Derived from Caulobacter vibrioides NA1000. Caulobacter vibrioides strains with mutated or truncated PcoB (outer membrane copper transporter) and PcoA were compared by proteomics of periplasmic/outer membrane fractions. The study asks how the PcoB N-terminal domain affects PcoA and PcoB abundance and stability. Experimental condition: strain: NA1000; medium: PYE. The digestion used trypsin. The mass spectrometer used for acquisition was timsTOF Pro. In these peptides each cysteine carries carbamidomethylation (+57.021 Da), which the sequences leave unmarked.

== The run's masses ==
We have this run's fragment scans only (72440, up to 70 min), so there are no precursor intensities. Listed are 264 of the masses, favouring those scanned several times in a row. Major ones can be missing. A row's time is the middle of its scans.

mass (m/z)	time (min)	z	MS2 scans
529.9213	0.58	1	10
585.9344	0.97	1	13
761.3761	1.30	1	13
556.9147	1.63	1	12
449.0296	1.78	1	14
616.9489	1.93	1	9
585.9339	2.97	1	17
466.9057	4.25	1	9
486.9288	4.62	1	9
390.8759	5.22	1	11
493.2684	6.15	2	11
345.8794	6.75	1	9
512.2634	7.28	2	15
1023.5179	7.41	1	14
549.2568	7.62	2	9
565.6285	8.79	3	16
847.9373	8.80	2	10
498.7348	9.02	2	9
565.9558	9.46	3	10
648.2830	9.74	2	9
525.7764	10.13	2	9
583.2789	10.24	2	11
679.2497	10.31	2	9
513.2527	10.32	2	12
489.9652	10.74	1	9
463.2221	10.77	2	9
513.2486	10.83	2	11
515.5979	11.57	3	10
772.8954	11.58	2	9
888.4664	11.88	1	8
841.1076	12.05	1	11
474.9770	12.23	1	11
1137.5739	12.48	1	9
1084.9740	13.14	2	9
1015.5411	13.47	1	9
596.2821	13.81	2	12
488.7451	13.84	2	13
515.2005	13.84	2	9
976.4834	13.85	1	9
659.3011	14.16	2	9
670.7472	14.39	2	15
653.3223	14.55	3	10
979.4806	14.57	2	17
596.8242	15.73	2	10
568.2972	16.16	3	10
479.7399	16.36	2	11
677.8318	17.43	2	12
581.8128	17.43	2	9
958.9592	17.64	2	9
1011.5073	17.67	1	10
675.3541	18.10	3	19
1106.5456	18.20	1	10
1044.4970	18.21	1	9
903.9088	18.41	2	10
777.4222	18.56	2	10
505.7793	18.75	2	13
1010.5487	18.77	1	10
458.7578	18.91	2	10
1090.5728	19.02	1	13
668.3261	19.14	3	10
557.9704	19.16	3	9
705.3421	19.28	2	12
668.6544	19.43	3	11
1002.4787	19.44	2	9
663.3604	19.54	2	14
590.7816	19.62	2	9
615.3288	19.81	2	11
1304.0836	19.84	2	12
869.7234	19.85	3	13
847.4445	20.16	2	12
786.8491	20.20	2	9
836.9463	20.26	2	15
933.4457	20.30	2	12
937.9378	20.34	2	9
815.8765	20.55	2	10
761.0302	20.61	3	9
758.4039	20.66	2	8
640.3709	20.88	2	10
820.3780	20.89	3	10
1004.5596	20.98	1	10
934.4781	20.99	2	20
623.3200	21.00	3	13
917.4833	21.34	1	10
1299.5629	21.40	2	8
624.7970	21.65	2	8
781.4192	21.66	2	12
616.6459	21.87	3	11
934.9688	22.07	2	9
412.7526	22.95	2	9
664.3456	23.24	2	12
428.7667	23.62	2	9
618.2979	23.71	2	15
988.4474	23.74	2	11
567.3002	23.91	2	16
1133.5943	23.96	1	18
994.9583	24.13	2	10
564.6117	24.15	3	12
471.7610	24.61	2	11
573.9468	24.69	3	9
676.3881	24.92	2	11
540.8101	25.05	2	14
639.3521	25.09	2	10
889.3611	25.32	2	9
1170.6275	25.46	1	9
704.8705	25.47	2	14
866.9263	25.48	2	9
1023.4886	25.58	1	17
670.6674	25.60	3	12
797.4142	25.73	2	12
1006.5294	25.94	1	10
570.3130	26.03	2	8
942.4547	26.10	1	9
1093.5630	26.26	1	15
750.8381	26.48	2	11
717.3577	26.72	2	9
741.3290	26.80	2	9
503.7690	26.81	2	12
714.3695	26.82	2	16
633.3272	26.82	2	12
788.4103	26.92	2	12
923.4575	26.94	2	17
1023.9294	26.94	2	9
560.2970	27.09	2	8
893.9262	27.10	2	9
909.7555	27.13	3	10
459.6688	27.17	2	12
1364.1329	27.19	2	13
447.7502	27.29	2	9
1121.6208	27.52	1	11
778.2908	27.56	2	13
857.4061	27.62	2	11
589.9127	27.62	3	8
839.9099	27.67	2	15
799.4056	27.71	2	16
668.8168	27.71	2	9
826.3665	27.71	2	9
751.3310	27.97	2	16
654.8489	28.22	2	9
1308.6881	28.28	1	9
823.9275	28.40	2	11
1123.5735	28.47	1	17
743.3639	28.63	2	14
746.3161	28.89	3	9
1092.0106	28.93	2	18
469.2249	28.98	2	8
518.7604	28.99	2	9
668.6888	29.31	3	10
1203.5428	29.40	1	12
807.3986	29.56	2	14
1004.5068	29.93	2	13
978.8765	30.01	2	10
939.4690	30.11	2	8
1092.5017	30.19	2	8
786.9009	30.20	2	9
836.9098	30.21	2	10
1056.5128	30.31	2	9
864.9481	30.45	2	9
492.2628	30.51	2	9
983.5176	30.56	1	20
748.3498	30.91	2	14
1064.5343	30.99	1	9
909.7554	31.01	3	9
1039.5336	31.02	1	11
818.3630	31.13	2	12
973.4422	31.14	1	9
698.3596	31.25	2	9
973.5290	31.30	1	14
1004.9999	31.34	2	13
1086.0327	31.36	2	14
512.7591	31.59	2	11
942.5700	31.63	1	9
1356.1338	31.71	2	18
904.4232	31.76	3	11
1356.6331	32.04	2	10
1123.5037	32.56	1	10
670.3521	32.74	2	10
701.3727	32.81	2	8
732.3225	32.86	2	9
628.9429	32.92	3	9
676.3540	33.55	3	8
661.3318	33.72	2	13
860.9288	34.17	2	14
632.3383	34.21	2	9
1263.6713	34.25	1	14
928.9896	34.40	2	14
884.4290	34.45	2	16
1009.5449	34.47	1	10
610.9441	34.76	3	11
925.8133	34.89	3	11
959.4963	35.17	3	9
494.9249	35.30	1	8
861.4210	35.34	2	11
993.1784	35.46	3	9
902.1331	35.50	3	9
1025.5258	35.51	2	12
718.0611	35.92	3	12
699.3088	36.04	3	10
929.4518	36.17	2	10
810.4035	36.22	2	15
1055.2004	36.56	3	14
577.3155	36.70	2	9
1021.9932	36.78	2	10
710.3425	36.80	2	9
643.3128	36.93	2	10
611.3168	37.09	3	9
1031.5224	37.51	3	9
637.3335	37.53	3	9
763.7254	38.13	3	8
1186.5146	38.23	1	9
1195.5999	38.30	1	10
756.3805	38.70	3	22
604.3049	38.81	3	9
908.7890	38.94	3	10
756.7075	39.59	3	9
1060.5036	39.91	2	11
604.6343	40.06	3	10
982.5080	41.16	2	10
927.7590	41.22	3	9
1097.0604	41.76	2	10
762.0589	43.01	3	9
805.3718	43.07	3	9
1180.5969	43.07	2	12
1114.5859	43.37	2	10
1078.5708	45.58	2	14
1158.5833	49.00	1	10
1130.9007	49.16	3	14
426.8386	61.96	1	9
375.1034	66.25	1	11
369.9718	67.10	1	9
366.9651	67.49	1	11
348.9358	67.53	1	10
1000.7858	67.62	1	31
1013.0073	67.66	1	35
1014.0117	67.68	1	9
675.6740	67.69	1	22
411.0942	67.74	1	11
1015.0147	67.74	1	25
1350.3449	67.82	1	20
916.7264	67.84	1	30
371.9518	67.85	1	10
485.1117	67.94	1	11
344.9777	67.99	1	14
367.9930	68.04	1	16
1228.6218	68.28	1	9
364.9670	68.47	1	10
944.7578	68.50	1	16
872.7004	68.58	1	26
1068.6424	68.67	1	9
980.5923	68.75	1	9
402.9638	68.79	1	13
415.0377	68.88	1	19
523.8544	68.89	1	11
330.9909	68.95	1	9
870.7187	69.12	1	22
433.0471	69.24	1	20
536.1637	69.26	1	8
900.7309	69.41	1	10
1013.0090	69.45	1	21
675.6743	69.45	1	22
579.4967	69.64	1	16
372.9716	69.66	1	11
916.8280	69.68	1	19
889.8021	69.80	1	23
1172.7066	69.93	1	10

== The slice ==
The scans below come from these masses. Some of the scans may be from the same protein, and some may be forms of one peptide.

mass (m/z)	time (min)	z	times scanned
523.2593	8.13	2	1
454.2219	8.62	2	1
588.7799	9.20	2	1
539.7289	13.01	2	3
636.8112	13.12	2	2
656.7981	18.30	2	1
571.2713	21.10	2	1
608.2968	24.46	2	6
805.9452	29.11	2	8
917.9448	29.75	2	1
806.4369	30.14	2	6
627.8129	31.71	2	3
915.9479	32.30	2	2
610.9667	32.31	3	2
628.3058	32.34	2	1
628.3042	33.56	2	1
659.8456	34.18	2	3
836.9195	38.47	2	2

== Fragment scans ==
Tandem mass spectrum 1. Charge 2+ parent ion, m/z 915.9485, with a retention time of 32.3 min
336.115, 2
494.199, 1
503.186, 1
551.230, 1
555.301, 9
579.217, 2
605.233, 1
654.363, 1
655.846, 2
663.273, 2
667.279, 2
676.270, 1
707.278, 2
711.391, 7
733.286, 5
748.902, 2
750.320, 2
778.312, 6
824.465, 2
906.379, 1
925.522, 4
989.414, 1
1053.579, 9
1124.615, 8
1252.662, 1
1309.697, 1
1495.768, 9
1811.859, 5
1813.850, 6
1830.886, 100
Fragment assignments:
| m/z | ion |
|---|---|
| 555.301 | y_5 |
| 654.363 | y_6 +V |
| 711.391 | y_7 +G |
| 824.465 | y_8 +L |
| 925.522 | y_9 +T |
| 1053.579 | y_11 +GA |
| 1124.615 | y_12 +A |
| 1252.662 | y_13 +Q |
| 1309.697 | y_14 +G |
| 1495.768 | y_15 +W |
| 336.115 | b_3 +GYD |
| 579.217 | b_5 +WG |
| 707.278 | b_6 +Q |
| 778.312 | b_7 +A |
| 906.379 | b_9 +GA |
| 989.414 | b_10-H2O |
| 750.320 | a_7 |
| 1830.886 | prec |
Rank 1: GYDWGQAGATLGVSHVGR (99%)

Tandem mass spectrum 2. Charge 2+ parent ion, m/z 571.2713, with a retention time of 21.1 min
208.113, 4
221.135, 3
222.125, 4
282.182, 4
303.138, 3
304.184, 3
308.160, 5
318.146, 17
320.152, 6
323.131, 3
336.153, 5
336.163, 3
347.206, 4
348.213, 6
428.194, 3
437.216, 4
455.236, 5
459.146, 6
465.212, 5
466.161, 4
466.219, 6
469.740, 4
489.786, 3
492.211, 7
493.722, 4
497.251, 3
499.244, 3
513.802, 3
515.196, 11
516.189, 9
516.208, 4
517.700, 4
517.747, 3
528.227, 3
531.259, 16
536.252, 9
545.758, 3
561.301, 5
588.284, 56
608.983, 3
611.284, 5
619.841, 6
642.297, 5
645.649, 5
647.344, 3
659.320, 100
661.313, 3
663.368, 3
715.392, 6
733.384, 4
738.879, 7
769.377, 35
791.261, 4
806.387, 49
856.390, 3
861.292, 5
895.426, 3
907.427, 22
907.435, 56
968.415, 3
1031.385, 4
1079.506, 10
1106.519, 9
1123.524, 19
Fragment assignments:
| m/z | ion |
|---|---|
| 531.259 | y_4 |
| 588.284 | y_5 +G |
| 659.320 | y_6 +A |
| 806.387 | y_7 +F |
| 907.435 | y_8 +T |
| 336.153 | b_3 +SFT |
| 611.284 | b_6 +FAG |
| 642.297 | y_6-NH3 |
| 318.146 | b_3-H2O |
| 465.212 | b_4-H2O |
| 536.252 | b_5-H2O |
| 308.160 | a_3 |
Rank 1: SFTFAGNNQR (99%)

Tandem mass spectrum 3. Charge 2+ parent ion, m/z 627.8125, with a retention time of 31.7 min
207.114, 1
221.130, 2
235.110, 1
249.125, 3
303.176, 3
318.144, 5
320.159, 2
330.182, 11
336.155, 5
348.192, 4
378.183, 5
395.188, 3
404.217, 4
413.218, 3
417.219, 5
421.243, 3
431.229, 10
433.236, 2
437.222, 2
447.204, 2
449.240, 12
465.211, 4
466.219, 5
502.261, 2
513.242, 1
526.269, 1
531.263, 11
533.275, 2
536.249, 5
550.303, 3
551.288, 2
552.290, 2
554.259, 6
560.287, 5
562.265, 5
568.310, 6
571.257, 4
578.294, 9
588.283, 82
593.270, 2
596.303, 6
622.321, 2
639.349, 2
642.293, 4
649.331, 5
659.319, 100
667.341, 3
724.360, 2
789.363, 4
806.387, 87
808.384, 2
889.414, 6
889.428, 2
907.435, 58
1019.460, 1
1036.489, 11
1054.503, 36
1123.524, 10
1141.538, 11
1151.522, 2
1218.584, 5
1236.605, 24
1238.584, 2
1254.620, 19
Compared with scan 2, the neutral mass is about 113.08 Da heavier. The peaks in common include scan 2's y_4, y_5, y_6, y_7 and y_8. Shifted by that mass: scan 2's b_3 to 449.240 (b_4 here), b_6 to 724.360 (b_7 here).
Fragment assignments:
| m/z | ion |
|---|---|
| 303.176 | y_2 +QR |
| 417.219 | y_3 +N |
| 531.263 | y_4 +N |
| 588.283 | y_5 +G |
| 659.319 | y_6 +A |
| 806.387 | y_7 +F |
| 907.435 | y_8 +T |
| 1054.503 | y_9 +F |
| 1141.538 | y_10 +S |
| 348.192 | b_3 +LSF |
| 449.240 | b_4 +T |
| 596.303 | b_5 +F |
| 667.341 | b_6 +A |
| 724.360 | b_7 +G |
| 571.257 | y_5-NH3 |
| 642.293 | y_6-NH3 |
| 789.363 | y_7-NH3 |
| 395.188 | y_7-NH3(2+) |
| 889.428 | y_8-H2O |
| 1036.489 | y_9-H2O |
| 1123.524 | y_10-H2O |
| 562.265 | y_10-H2O(2+) |
| 330.182 | b_3-H2O |
| 431.229 | b_4-H2O |
| 578.294 | b_5-H2O |
| 649.331 | b_6-H2O |
| 421.243 | a_4 |
| 568.310 | a_5 |
| 639.349 | a_6 |
| 1254.620 | prec |
| 318.144 | int SFT-H2O |
| 320.159 | int TFA |
| 336.155 | int SFT |
Rank 1: LSFTFAGNNQR (99%)

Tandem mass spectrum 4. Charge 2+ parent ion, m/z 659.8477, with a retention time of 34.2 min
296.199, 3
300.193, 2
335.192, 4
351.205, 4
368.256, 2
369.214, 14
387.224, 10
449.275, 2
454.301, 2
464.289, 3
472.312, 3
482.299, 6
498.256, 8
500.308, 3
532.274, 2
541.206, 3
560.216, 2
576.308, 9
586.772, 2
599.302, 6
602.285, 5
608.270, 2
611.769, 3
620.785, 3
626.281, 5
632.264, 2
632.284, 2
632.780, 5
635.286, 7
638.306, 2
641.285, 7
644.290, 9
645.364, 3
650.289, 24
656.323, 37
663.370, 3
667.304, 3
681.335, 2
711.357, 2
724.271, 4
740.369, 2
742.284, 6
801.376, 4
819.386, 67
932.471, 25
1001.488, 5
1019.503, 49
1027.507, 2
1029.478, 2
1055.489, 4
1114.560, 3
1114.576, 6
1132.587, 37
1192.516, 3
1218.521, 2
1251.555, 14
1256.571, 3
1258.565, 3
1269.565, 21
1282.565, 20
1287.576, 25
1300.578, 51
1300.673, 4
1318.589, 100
Fragment assignments:
| m/z | ion |
|---|---|
| 335.192 | y_3 +TSK |
| 498.256 | y_4 +Y |
| 599.302 | y_5 +T |
| 656.323 | y_6 +G |
| 819.386 | y_7 +Y |
| 932.471 | y_8 +L |
| 1019.503 | y_9 +S |
| 1132.587 | y_10 +L |
| 300.193 | b_3 +SVL |
| 387.224 | b_4 +S |
| 500.308 | b_5 +L |
| 663.370 | b_6 +Y |
| 801.376 | y_7-H2O |
| 1001.488 | y_9-H2O |
| 1114.576 | y_10-H2O |
| 369.214 | b_4-H2O |
| 482.299 | b_5-H2O |
| 645.364 | b_6-H2O |
| 472.312 | a_5 |
Rank 1: SVLSLYGTYTSK (99%)

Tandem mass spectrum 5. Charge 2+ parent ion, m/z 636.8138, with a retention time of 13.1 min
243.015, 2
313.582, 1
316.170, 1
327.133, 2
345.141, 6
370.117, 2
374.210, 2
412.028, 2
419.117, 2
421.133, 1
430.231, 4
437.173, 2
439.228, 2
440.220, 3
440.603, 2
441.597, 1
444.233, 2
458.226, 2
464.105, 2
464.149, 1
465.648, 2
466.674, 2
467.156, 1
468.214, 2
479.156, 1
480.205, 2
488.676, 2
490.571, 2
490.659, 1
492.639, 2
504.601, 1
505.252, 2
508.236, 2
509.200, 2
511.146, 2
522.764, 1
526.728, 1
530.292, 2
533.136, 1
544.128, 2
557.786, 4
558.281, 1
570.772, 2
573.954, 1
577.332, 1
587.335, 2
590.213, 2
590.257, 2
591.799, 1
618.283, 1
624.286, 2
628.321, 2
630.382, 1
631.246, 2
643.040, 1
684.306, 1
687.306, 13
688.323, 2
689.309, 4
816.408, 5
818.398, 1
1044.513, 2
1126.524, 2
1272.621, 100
Fragment assignments:
| m/z | ion |
|---|---|
| 590.257 | y_5 |
| 687.306 | y_6 +P |
| 557.786 | y_10(2+) |
| 345.141 | b_4 |
| 458.226 | b_5 +I |
| 1126.524 | b_11 |
| 327.133 | b_4-H2O |
| 440.220 | b_5-H2O |
| 430.231 | a_5 |
| 1272.621 | prec |
Rank 1: GTADIKPPACDK (90%)

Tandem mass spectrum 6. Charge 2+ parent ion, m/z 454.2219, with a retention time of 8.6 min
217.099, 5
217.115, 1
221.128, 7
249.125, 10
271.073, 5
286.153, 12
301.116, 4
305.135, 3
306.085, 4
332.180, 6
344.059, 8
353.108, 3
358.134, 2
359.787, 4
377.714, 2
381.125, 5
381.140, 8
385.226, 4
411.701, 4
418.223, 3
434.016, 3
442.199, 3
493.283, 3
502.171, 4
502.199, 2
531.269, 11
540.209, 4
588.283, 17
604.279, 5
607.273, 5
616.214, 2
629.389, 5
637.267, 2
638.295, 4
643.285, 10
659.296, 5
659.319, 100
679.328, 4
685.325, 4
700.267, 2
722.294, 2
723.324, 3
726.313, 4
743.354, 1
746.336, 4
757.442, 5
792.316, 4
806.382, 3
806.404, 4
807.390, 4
Against scan 2, this peptide measures about 234.10 Da lighter. The peaks in common include that scan's y_4, y_5, y_6 and y_7.
Fragment assignments:
| m/z | ion |
|---|---|
| 531.269 | y_4 |
| 588.283 | y_5 +G |
| 659.319 | y_6 +A |
| 806.382 | y_7 +F |
| 249.125 | b_2 +TF |
| 286.153 | y_2-NH3 |
| 221.128 | a_2 |
Rank 1: TFAGNNQR (95%)

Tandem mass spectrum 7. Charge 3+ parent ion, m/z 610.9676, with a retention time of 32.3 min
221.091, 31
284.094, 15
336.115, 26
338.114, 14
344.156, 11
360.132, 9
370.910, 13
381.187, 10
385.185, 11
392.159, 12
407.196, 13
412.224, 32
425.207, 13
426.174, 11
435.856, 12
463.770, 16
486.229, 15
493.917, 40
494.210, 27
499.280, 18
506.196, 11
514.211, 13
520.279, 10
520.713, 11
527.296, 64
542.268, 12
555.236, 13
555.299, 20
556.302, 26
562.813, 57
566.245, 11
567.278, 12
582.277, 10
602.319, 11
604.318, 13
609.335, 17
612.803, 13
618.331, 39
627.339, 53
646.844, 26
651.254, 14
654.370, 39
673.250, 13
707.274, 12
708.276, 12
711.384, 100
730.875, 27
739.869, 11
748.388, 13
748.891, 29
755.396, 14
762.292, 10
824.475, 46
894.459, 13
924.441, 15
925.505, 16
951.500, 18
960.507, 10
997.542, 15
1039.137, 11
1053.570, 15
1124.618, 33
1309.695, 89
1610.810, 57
Same neutral mass as scan 1, at another charge and at about the same time. Recurring here: scan 1's y_5, y_6, y_7, y_8, y_9, y_11, y_12 and y_14.
Fragment assignments:
| m/z | ion |
|---|---|
| 555.299 | y_5 |
| 654.370 | y_6 +V |
| 711.384 | y_7 +G |
| 824.475 | y_8 +L |
| 925.505 | y_9 +T |
| 1053.570 | y_11 +GA |
| 527.296 | y_11(2+) |
| 1124.618 | y_12 +A |
| 562.813 | y_12(2+) |
| 1309.695 | y_14 +GQ |
| 748.388 | y_15(2+) +W |
| 1610.810 | y_16 +D |
| 221.091 | b_2 +GY |
| 336.115 | b_3 +D |
| 707.274 | b_6 +WGQ |
| 618.331 | y_13-NH3(2+) |
| 646.844 | y_14-NH3(2+) |
| 739.869 | y_15-NH3(2+) |
| 381.187 | int GVSH |
Rank 1: GYDWGQAGATLGVSHVGR (99%)

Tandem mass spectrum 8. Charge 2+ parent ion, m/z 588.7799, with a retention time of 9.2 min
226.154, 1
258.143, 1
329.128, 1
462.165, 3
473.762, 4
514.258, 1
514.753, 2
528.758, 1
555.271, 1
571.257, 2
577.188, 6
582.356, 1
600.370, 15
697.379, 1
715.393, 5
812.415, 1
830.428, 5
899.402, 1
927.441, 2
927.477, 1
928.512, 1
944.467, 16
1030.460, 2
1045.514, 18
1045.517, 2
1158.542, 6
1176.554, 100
Fragment assignments:
| m/z | ion |
|---|---|
| 600.370 | y_5 |
| 715.393 | y_6 +D |
| 830.428 | y_7 +D |
| 944.467 | y_8 +N |
| 1045.517 | y_9 +T |
| 462.165 | b_4 |
| 577.188 | b_5 +D |
| 1030.460 | b_9 |
| 258.143 | y_2-H2O |
| 582.356 | y_5-H2O |
| 697.379 | y_6-H2O |
| 812.415 | y_7-H2O |
| 927.441 | y_8-NH3 |
| 514.258 | y_9-H2O(2+) |
| 514.753 | y_9-NH3(2+) |
| 329.128 | b_3-H2O |
| 1176.554 | prec |
Rank 1: MTNDDPKVEK (99%)

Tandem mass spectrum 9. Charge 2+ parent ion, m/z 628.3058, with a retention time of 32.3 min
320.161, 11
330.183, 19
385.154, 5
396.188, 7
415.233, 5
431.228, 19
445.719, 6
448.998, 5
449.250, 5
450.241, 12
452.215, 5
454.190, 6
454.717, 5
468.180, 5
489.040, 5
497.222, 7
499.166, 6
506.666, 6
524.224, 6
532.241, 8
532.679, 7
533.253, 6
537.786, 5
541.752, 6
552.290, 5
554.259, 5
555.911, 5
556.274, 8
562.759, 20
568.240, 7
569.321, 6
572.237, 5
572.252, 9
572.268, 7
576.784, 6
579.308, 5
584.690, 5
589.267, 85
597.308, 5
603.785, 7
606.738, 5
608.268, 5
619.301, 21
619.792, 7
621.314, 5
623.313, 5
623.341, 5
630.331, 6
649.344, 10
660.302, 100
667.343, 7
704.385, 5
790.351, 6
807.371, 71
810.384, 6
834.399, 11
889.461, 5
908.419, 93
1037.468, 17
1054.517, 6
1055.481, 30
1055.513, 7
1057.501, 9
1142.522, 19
Relative to scan 3, the neutral mass is about 0.99 Da heavier. Shared peaks include that scan's b_6. Moved by the same mass: that scan's y_4 to 532.241, y_5 to 589.267, y_6 to 660.302, y_7 to 807.371, y_8 to 908.419.
Fragment assignments:
| m/z | ion |
|---|---|
| 532.241 | y_4 |
| 589.267 | y_5 +G |
| 660.302 | y_6 +A |
| 807.371 | y_7 +F |
| 908.419 | y_8 +T |
| 454.717 | y_8(2+) |
| 1055.481 | y_9 +F |
| 1142.522 | y_10 +S |
| 667.343 | b_6 |
| 572.237 | y_5-NH3 |
| 790.351 | y_7-NH3 |
| 1037.468 | y_9-H2O |
| 562.759 | y_10-H2O(2+) |
| 330.183 | b_3-H2O |
| 431.228 | b_4-H2O |
| 619.301 | prec-H2O(2+) |
| 619.792 | prec-NH3(2+) |
| 320.161 | int TFA |
| 396.188 | int FTF |
Rank 1: LSFTFAGNNQ(deam)R (70%); else LSFTFAGNN(deam)QR (15%); else LSFTFAGN(deam)NQR (15%)
Too few site-determining ions to place the modification firmly.

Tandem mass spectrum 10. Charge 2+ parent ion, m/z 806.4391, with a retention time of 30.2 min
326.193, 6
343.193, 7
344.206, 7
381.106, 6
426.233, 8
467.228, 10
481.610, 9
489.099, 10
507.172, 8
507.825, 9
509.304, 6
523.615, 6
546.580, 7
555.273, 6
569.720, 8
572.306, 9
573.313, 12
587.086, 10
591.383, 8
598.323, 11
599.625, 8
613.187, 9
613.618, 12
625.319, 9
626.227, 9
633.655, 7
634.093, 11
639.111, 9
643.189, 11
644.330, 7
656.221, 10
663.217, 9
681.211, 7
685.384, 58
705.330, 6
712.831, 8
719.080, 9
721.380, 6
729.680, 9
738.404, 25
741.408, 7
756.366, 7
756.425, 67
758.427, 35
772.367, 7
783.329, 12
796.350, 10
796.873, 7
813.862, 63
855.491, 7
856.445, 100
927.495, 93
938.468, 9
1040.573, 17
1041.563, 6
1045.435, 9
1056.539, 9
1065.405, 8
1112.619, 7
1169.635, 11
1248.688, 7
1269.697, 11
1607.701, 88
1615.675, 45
Fragment assignments:
| m/z | ion |
|---|---|
| 856.445 | y_8 |
| 927.495 | y_9 +A |
| 1040.573 | y_10 +I |
| 1269.697 | y_13 +TGA |
| 343.193 | b_3 +TQI |
| 572.306 | b_6 +TGA |
| 685.384 | b_7 +I |
| 756.425 | b_8 +A |
| 644.330 | y_6-H2O |
| 426.233 | b_4-H2O |
| 555.273 | b_6-NH3 |
| 738.404 | b_8-H2O |
Rank 1: TQITGAIAPPTVQ(deam)GTR (50%); else none of these (50%)

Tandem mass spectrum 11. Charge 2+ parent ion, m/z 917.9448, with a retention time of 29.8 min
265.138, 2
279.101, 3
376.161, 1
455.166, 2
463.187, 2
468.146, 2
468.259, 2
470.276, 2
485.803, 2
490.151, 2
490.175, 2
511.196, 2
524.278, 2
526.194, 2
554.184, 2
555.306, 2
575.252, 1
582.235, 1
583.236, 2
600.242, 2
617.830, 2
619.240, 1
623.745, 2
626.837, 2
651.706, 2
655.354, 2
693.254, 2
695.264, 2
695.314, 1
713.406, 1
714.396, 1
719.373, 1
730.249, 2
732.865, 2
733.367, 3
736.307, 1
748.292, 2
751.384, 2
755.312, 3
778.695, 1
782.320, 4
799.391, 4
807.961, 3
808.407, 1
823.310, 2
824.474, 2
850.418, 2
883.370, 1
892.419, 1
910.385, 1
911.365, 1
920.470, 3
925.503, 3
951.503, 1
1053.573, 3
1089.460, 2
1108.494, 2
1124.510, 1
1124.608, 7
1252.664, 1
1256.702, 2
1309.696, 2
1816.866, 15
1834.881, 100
Against scan 1, this peptide measures about 3.99 Da heavier. Shared peaks include that scan's y_5, y_8, y_9, y_11, y_12, y_13 and y_14. Moved by the same mass: that scan's b_7 to 782.320, b_9 to 910.385.
Fragment assignments:
| m/z | ion |
|---|---|
| 468.259 | y_4 |
| 555.306 | y_5 +S |
| 824.474 | y_8 +LGV |
| 925.503 | y_9 +T |
| 1053.573 | y_11 +GA |
| 1124.608 | y_12 +A |
| 1252.664 | y_13 +Q |
| 626.837 | y_13(2+) |
| 1309.696 | y_14 +G |
| 655.354 | y_14(2+) |
| 526.194 | b_4 |
| 782.320 | b_7 +GQA |
| 910.385 | b_9 +GA |
| 1124.510 | b_11 +TL |
| 617.830 | y_13-H2O(2+) |
| 799.391 | y_16-NH3(2+) |
| 693.254 | b_6-H2O |
| 1834.881 | prec |
Rank 1: GYDW(kyn)GQAGATLGVSHVGR (85%); else none of these (15%)

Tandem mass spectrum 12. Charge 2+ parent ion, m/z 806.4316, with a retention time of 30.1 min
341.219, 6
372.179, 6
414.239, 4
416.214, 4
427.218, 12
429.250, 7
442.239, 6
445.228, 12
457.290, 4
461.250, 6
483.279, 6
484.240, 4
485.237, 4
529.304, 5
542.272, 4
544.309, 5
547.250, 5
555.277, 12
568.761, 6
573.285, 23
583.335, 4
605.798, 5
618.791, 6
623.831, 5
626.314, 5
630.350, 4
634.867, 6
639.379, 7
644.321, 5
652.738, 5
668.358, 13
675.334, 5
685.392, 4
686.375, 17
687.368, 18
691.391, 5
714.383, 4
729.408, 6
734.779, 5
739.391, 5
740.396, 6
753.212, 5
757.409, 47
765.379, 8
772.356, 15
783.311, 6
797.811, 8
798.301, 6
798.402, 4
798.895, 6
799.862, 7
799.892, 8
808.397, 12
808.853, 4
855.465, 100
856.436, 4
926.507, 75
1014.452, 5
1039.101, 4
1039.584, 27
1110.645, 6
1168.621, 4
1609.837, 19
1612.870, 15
Fragment assignments:
| m/z | ion |
|---|---|
| 461.250 | y_4 |
| 855.465 | y_8 |
| 926.507 | y_9 +A |
| 1039.584 | y_10 +I |
| 691.391 | y_14(2+) |
| 445.228 | b_4 |
| 573.285 | b_6 +GA |
| 686.375 | b_7 +I |
| 757.409 | b_8 +A |
| 427.218 | b_4-H2O |
| 484.240 | b_5-H2O |
| 555.277 | b_6-H2O |
| 668.358 | b_7-H2O |
| 739.391 | b_8-H2O |
| 729.408 | a_8 |
Rank 1: TQ(deam)ITGAIAPPTVQGTR (90%)

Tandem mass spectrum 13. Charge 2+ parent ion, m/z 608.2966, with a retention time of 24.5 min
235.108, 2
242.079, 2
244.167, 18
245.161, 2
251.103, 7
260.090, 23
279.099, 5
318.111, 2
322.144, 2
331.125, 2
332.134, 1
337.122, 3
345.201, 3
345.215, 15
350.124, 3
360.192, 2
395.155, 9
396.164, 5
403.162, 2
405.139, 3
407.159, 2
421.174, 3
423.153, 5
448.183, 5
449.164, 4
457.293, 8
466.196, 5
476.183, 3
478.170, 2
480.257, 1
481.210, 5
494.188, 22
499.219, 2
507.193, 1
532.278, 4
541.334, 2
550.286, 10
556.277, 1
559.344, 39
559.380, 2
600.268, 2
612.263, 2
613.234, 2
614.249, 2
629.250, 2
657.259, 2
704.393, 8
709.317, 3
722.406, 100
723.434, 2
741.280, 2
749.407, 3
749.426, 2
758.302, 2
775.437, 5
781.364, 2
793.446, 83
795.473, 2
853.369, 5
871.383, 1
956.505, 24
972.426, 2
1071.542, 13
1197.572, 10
Fragment assignments:
| m/z | ion |
|---|---|
| 244.167 | y_2 +PK |
| 345.215 | y_3 +T |
| 559.344 | y_5 +TL |
| 722.406 | y_6 +Y |
| 793.446 | y_7 +A |
| 956.505 | y_8 +Y |
| 1071.542 | y_9 +D |
| 260.090 | b_3 +SGD |
| 423.153 | b_4 +Y |
| 494.188 | b_5 +A |
| 657.259 | b_6 +Y |
| 758.302 | b_7 +T |
| 871.383 | b_8 +L |
| 972.426 | b_9 +T |
| 541.334 | y_5-H2O |
| 704.393 | y_6-H2O |
| 775.437 | y_7-H2O |
| 556.277 | y_10-NH3(2+) |
| 242.079 | b_3-H2O |
| 405.139 | b_4-H2O |
| 476.183 | b_5-H2O |
| 853.369 | b_8-H2O |
| 395.155 | a_4 |
| 466.196 | a_5 |
| 235.108 | int YA |
| 251.103 | int DY-CO |
| 279.099 | int DY |
| 407.159 | int GDYA |
| 499.219 | int YAYT |
Rank 1: SGDYAYTLTPK (99%)

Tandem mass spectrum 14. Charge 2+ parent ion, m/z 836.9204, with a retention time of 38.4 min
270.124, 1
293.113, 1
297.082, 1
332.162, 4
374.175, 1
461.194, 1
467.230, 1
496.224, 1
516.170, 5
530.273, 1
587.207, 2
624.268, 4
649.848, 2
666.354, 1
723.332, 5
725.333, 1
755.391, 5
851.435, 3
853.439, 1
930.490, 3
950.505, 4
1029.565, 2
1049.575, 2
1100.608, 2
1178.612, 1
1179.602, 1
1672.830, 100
Fragment assignments:
| m/z | ion |
|---|---|
| 666.354 | y_6 |
| 851.435 | y_8 +NA |
| 950.505 | y_9 +V |
| 1049.575 | y_10 +V |
| 1178.612 | y_11 +E |
| 755.391 | y_14(2+) +PAY |
| 332.162 | b_3 +YPA |
| 624.268 | b_5 +YE |
| 723.332 | b_6 +V |
| 1672.830 | prec |
Rank 1: YPAYEVVNASAFVSR (99%)

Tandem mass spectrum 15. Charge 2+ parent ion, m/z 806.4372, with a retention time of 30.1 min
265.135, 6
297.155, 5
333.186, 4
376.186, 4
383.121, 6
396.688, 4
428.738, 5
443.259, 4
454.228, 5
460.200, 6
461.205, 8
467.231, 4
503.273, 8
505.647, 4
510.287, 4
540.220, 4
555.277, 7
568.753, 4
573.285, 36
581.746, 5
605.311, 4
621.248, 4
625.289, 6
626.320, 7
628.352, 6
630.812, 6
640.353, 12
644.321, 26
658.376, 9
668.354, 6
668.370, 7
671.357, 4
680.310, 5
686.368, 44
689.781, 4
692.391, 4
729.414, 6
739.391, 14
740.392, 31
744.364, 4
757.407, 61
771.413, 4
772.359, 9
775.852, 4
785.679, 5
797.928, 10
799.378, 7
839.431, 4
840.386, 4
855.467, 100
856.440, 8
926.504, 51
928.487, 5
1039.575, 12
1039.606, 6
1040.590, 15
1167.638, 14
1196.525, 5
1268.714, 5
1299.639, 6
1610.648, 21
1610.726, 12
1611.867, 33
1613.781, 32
The same precursor as scan 12 and at about the same time. Recurring here: that scan's b_6, b_7, b_8, y_8, y_9 and y_10.
Fragment assignments:
| m/z | ion |
|---|---|
| 333.186 | y_3 +GTR |
| 855.467 | y_8 |
| 926.504 | y_9 +A |
| 1039.575 | y_10 +I |
| 1167.638 | y_12 +GA |
| 573.285 | b_6 |
| 686.368 | b_7 +I |
| 757.407 | b_8 +A |
| 644.321 | y_6-NH3 |
| 555.277 | b_6-H2O |
| 668.354 | b_7-H2O |
| 739.391 | b_8-H2O |
| 740.392 | b_8-NH3 |
| 658.376 | a_7 |
| 729.414 | a_8 |
| 797.928 | prec-NH3(2+) |
| 1611.867 | prec |
Rank 1: TQ(deam)ITGAIAPPTVQGTR (90%)

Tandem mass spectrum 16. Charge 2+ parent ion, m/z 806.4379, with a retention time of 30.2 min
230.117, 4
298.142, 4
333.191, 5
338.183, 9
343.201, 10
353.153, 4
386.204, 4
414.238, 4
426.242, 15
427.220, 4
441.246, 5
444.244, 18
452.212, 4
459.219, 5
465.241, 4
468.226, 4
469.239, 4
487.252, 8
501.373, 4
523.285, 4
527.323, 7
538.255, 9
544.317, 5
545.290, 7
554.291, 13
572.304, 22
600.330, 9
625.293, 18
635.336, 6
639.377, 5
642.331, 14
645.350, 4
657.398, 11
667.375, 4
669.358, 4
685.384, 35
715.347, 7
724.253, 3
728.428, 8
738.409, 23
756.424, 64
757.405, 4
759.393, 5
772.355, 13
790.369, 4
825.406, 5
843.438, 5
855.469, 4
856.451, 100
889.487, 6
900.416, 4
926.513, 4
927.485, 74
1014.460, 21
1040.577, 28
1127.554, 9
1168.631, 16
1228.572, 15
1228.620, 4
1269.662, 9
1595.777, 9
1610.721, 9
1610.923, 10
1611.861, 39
Fragment assignments:
| m/z | ion |
|---|---|
| 333.191 | y_3 +GTR |
| 759.393 | y_7 |
| 856.451 | y_8 +P |
| 927.485 | y_9 +A |
| 1040.577 | y_10 +I |
| 1168.631 | y_12 +GA |
| 1269.662 | y_13 +T |
| 635.336 | y_13(2+) |
| 230.117 | b_2 +TQ |
| 343.201 | b_3 +I |
| 444.244 | b_4 +T |
| 572.304 | b_6 +GA |
| 685.384 | b_7 +I |
| 756.424 | b_8 +A |
| 426.242 | b_4-H2O |
| 427.220 | b_4-NH3 |
| 554.291 | b_6-H2O |
| 667.375 | b_7-H2O |
| 738.409 | b_8-H2O |
| 728.428 | a_8 |
| 1611.861 | prec |
Rank 1: TQITGAIAPPTVQ(deam)GTR (95%)

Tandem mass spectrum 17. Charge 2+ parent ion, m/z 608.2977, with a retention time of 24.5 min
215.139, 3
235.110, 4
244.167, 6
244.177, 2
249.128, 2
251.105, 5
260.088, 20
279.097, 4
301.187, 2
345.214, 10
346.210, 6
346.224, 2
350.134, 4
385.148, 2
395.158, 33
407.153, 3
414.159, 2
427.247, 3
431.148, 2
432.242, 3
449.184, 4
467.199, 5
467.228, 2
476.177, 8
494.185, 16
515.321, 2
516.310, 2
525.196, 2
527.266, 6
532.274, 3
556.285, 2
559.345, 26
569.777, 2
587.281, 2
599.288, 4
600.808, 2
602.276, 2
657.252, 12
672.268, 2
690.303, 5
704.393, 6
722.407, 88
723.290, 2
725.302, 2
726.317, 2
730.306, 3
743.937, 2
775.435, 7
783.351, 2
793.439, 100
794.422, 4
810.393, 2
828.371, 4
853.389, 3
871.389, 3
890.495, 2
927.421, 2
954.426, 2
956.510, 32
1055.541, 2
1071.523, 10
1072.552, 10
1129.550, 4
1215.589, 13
The same precursor as scan 13 and at about the same time. Recurring here: that scan's b_8, y_2, y_3, y_5, y_6, y_7, y_8 and y_9.
Fragment assignments:
| m/z | ion |
|---|---|
| 244.167 | y_2 +PK |
| 345.214 | y_3 +T |
| 559.345 | y_5 +TL |
| 722.407 | y_6 +Y |
| 793.439 | y_7 +A |
| 956.510 | y_8 +Y |
| 1071.523 | y_9 +D |
| 260.088 | b_3 +SGD |
| 494.185 | b_5 +YA |
| 657.252 | b_6 +Y |
| 871.389 | b_8 +TL |
| 704.393 | y_6-H2O |
| 775.435 | y_7-H2O |
| 527.266 | y_9-H2O(2+) |
| 476.177 | b_5-H2O |
| 954.426 | b_9-H2O |
| 599.288 | prec-H2O(2+) |
| 1215.589 | prec |
| 215.139 | int TL |
| 235.110 | int YA |
| 279.097 | int DY |
| 350.134 | int DYA |
Rank 1: SGDYAYTLTPK (99%)

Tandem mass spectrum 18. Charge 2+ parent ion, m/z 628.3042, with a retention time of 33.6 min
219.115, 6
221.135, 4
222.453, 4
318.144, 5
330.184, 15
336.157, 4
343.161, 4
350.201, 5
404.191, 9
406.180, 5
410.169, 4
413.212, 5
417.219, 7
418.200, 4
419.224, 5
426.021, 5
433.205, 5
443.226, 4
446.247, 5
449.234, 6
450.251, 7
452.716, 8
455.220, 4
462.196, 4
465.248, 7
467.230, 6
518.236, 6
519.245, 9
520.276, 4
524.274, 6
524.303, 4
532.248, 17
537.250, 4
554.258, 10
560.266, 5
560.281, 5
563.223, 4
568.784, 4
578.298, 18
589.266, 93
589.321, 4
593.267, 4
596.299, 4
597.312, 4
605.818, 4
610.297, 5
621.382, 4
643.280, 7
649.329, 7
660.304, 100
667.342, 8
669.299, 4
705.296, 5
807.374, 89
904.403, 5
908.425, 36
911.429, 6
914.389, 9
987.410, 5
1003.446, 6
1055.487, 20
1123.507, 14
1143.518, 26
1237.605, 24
Relative to scan 3, this peptide measures about 0.98 Da heavier. Recurring here: scan 3's b_4, b_5, b_6 and y_3. Shifted by that mass: scan 3's y_4 to 532.248, y_5 to 589.266, y_6 to 660.304, y_7 to 807.374, y_8 to 908.425.
Fragment assignments:
| m/z | ion |
|---|---|
| 417.219 | y_3 +NQR |
| 532.248 | y_4 +N(deam) |
| 589.266 | y_5 +G |
| 660.304 | y_6 +A |
| 807.374 | y_7 +F |
| 404.191 | y_7(2+) |
| 908.425 | y_8 +T |
| 1055.487 | y_9 +F |
| 449.234 | b_4 |
| 596.299 | b_5 +F |
| 667.342 | b_6 +A |
| 643.280 | y_6-NH3 |
| 519.245 | y_9-H2O(2+) |
| 330.184 | b_3-H2O |
| 578.298 | b_5-H2O |
| 649.329 | b_6-H2O |
| 318.144 | int SFT-H2O |
| 336.157 | int SFT |
| 467.230 | int FTFA |
Rank 1: LSFTFAGN(deam)NQR (70%); else LSFTFAGNNQ(deam)R (25%)
Too few site-determining ions to place the modification firmly.

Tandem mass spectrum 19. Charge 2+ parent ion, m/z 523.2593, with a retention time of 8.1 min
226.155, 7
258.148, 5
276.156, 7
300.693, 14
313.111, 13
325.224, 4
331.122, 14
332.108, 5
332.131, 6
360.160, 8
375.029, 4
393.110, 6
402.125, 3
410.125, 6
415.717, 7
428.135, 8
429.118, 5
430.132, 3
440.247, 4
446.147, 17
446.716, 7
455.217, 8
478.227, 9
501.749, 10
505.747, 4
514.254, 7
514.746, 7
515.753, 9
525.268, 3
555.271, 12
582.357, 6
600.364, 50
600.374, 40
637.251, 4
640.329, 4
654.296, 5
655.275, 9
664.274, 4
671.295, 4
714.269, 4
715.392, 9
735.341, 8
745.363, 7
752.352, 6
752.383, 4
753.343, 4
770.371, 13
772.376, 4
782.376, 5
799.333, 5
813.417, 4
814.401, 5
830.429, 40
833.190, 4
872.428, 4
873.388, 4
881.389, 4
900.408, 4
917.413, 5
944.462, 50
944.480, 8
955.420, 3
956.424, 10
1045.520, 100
Compared with scan 8, this peptide measures about 131.04 Da lighter. The peaks in common include scan 8's y_5, y_6, y_7 and y_8. Shifted by that mass: scan 8's b_4 to 331.122 (b_3 here), b_5 to 446.147 (b_4 here).
Fragment assignments:
| m/z | ion |
|---|---|
| 276.156 | y_2 +EK |
| 600.374 | y_5 +PKV |
| 300.693 | y_5(2+) |
| 715.392 | y_6 +D |
| 830.429 | y_7 +D |
| 415.717 | y_7(2+) |
| 944.462 | y_8 +N |
| 331.122 | b_3 +TND |
| 446.147 | b_4 +D |
| 671.295 | b_6 +PK |
| 770.371 | b_7 +V |
| 258.148 | y_2-H2O |
| 582.357 | y_5-H2O |
| 313.111 | b_3-H2O |
| 428.135 | b_4-H2O |
| 429.118 | b_4-NH3 |
| 752.352 | b_7-H2O |
| 753.343 | b_7-NH3 |
| 881.389 | b_8-H2O |
| 514.254 | prec-H2O(2+) |
| 514.746 | prec-NH3(2+) |
| 1045.520 | prec |
| 226.155 | int PK |
| 325.224 | int PKV |
Rank 1: TNDDPKVEK (99%)

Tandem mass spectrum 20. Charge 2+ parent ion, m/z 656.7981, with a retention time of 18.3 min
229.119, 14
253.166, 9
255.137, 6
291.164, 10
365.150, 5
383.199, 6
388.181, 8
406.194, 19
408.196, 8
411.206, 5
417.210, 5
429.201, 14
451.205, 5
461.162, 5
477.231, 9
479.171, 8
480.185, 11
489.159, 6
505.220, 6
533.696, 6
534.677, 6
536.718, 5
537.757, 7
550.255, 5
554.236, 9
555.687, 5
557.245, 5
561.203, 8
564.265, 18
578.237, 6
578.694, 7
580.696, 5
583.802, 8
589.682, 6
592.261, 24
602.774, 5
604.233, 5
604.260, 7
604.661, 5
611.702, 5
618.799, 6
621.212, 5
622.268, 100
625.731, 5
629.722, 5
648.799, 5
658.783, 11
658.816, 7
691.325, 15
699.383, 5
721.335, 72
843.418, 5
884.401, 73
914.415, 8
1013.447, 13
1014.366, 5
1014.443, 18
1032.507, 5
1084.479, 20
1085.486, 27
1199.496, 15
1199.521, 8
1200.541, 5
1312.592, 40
Fragment assignments:
| m/z | ion |
|---|---|
| 291.164 | y_3 +GSK |
| 406.194 | y_4 +D |
| 622.268 | y_6 +SE |
| 721.335 | y_7 +V |
| 884.401 | y_8 +Y |
| 1013.447 | y_9 +E |
| 1084.479 | y_10 +A |
| 1199.496 | y_11 +D |
| 229.119 | b_2 +LD |
| 429.201 | b_4 +AE |
| 592.261 | b_5 +Y |
| 691.325 | b_6 +V |
| 388.181 | y_4-H2O |
| 604.260 | y_6-H2O |
| 564.265 | a_5 |
| 1312.592 | prec |
| 1085.486 | y_10 iso1 |
Rank 1: LDAEYVSEDGSK (99%)

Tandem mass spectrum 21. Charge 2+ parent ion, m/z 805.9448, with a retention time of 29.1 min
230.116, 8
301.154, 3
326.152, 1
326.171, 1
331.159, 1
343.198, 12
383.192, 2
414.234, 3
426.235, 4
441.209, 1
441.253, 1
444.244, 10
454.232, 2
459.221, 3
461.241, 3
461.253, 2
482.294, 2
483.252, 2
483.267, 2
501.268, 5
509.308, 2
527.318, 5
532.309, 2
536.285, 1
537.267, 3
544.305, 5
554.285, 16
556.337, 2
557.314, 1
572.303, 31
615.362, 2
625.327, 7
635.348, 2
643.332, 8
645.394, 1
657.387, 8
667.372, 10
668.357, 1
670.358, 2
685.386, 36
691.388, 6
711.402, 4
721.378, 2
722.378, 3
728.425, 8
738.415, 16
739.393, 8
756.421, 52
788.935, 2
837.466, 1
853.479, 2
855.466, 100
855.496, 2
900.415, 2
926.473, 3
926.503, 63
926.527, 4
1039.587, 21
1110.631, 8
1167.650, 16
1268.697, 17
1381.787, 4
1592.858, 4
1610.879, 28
Relative to scan 12, this peptide measures about 0.97 Da lighter. The peaks in common include scan 12's y_4, y_8, y_9, y_10 and y_14(2+). Shifted by that mass: scan 12's b_4 to 444.244, b_6 to 572.303, b_7 to 685.386, b_8 to 756.421.
Fragment assignments:
| m/z | ion |
|---|---|
| 461.241 | y_4 |
| 855.466 | y_8 |
| 926.503 | y_9 +A |
| 1039.587 | y_10 +I |
| 1110.631 | y_11 +A |
| 1167.650 | y_12 +G |
| 1268.697 | y_13 +T |
| 1381.787 | y_14 +I |
| 691.388 | y_14(2+) |
| 230.116 | b_2 +TQ |
| 343.198 | b_3 +I |
| 444.244 | b_4 +T |
| 501.268 | b_5 +G |
| 572.303 | b_6 +A |
| 685.386 | b_7 +I |
| 756.421 | b_8 +A |
| 853.479 | b_9 +P |
| 837.466 | y_8-H2O |
| 326.171 | b_3-NH3 |
| 426.235 | b_4-H2O |
| 483.252 | b_5-H2O |
| 554.285 | b_6-H2O |
| 667.372 | b_7-H2O |
| 668.357 | b_7-NH3 |
| 738.415 | b_8-H2O |
| 739.393 | b_8-NH3 |
| 544.305 | a_6 |
| 657.387 | a_7 |
| 728.425 | a_8 |
| 1610.879 | prec |
Rank 1: TQITGAIAPPTVQGTR (99%)

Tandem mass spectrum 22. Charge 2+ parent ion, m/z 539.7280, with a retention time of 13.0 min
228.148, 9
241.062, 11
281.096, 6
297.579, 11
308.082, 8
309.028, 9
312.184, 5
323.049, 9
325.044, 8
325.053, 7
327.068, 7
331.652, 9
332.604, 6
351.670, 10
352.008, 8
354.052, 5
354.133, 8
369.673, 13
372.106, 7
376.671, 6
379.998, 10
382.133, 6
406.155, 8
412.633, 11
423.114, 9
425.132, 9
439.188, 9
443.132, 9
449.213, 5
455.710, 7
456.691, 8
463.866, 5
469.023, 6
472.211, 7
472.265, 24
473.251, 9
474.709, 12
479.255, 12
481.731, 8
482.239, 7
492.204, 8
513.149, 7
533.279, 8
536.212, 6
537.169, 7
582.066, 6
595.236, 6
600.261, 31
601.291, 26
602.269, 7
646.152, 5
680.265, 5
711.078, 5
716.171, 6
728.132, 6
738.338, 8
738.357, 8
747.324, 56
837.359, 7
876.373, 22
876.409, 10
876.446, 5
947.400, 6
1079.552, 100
Fragment assignments:
| m/z | ion |
|---|---|
| 472.211 | y_3 +CHR |
| 600.261 | y_5 +GA |
| 747.324 | y_6 +F |
| 876.373 | y_7 +E |
| 947.400 | y_8 +A |
| 536.212 | b_5 |
Rank 1: MAEFGACHR (99%)

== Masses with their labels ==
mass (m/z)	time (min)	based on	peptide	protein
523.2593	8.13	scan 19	TNDDPKVEK	Disulfide bond formation protein B (A0A0H3CBN9)
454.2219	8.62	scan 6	TFAGNNQR	TonB dependent receptor (A0A0H3C9W4)
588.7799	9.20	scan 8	MTNDDPKVEK	Disulfide bond formation protein B (A0A0H3CBN9)
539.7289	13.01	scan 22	MAEFGACHR	thrS
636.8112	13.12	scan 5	GTADIKPPACDK	Disulfide bond formation protein B (A0A0H3CBN9)
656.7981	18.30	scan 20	LDAEYVSEDGSK	thrS
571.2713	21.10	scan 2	SFTFAGNNQR	TonB dependent receptor (A0A0H3C9W4)
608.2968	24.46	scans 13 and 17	SGDYAYTLTPK	TonB dependent receptor (A0A0H3C9W4)
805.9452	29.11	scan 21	TQITGAIAPPTVQGTR	TonB dependent receptor (A0A0H3C9W4)
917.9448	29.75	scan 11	GYDW(kyn)GQAGATLGVSHVGR	TonB dependent receptor (A0A0H3C9W4)
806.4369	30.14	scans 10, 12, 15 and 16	TQITGAIAPPTVQ(deam)GTR	TonB dependent receptor (A0A0H3C9W4)
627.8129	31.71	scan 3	LSFTFAGNNQR	TonB dependent receptor (A0A0H3C9W4)
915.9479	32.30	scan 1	GYDWGQAGATLGVSHVGR	TonB dependent receptor (A0A0H3C9W4)
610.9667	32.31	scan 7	GYDWGQAGATLGVSHVGR	TonB dependent receptor (A0A0H3C9W4)
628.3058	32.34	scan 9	LSFTFAGNNQ(deam)R (site uncertain)	TonB dependent receptor (A0A0H3C9W4)
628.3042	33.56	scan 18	LSFTFAGN(deam)NQR (site uncertain)	TonB dependent receptor (A0A0H3C9W4)
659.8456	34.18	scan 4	SVLSLYGTYTSK	TonB dependent receptor (A0A0H3C9W4)
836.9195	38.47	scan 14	YPAYEVVNASAFVSR	TonB dependent receptor (A0A0H3C9W4)

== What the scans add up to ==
- Scans 1, 2, 3, 4, 6, 7, 9, 11, 12, 13, 14, 15, 16, 17, 18 and 21: 8 peptides of TonB dependent receptor (CCNA_02743, A0A0H3C9W4). These scans cover residues 608-623, 639-649, 691-731 and 742-756 of its 802 residues. Scan 10 may belong here too.
- Scans 5, 8 and 19: 3 peptides of Disulfide bond formation protein B (CCNA_02279, A0A0H3CBN9). These scans cover residues 1-10 and 161-172 of its 209 residues.
- Scans 20 and 22: 2 peptides of Threonine--tRNA ligase (thrS, B8GZS7). These scans cover residues 361-369 and 499-510 of its 655 residues.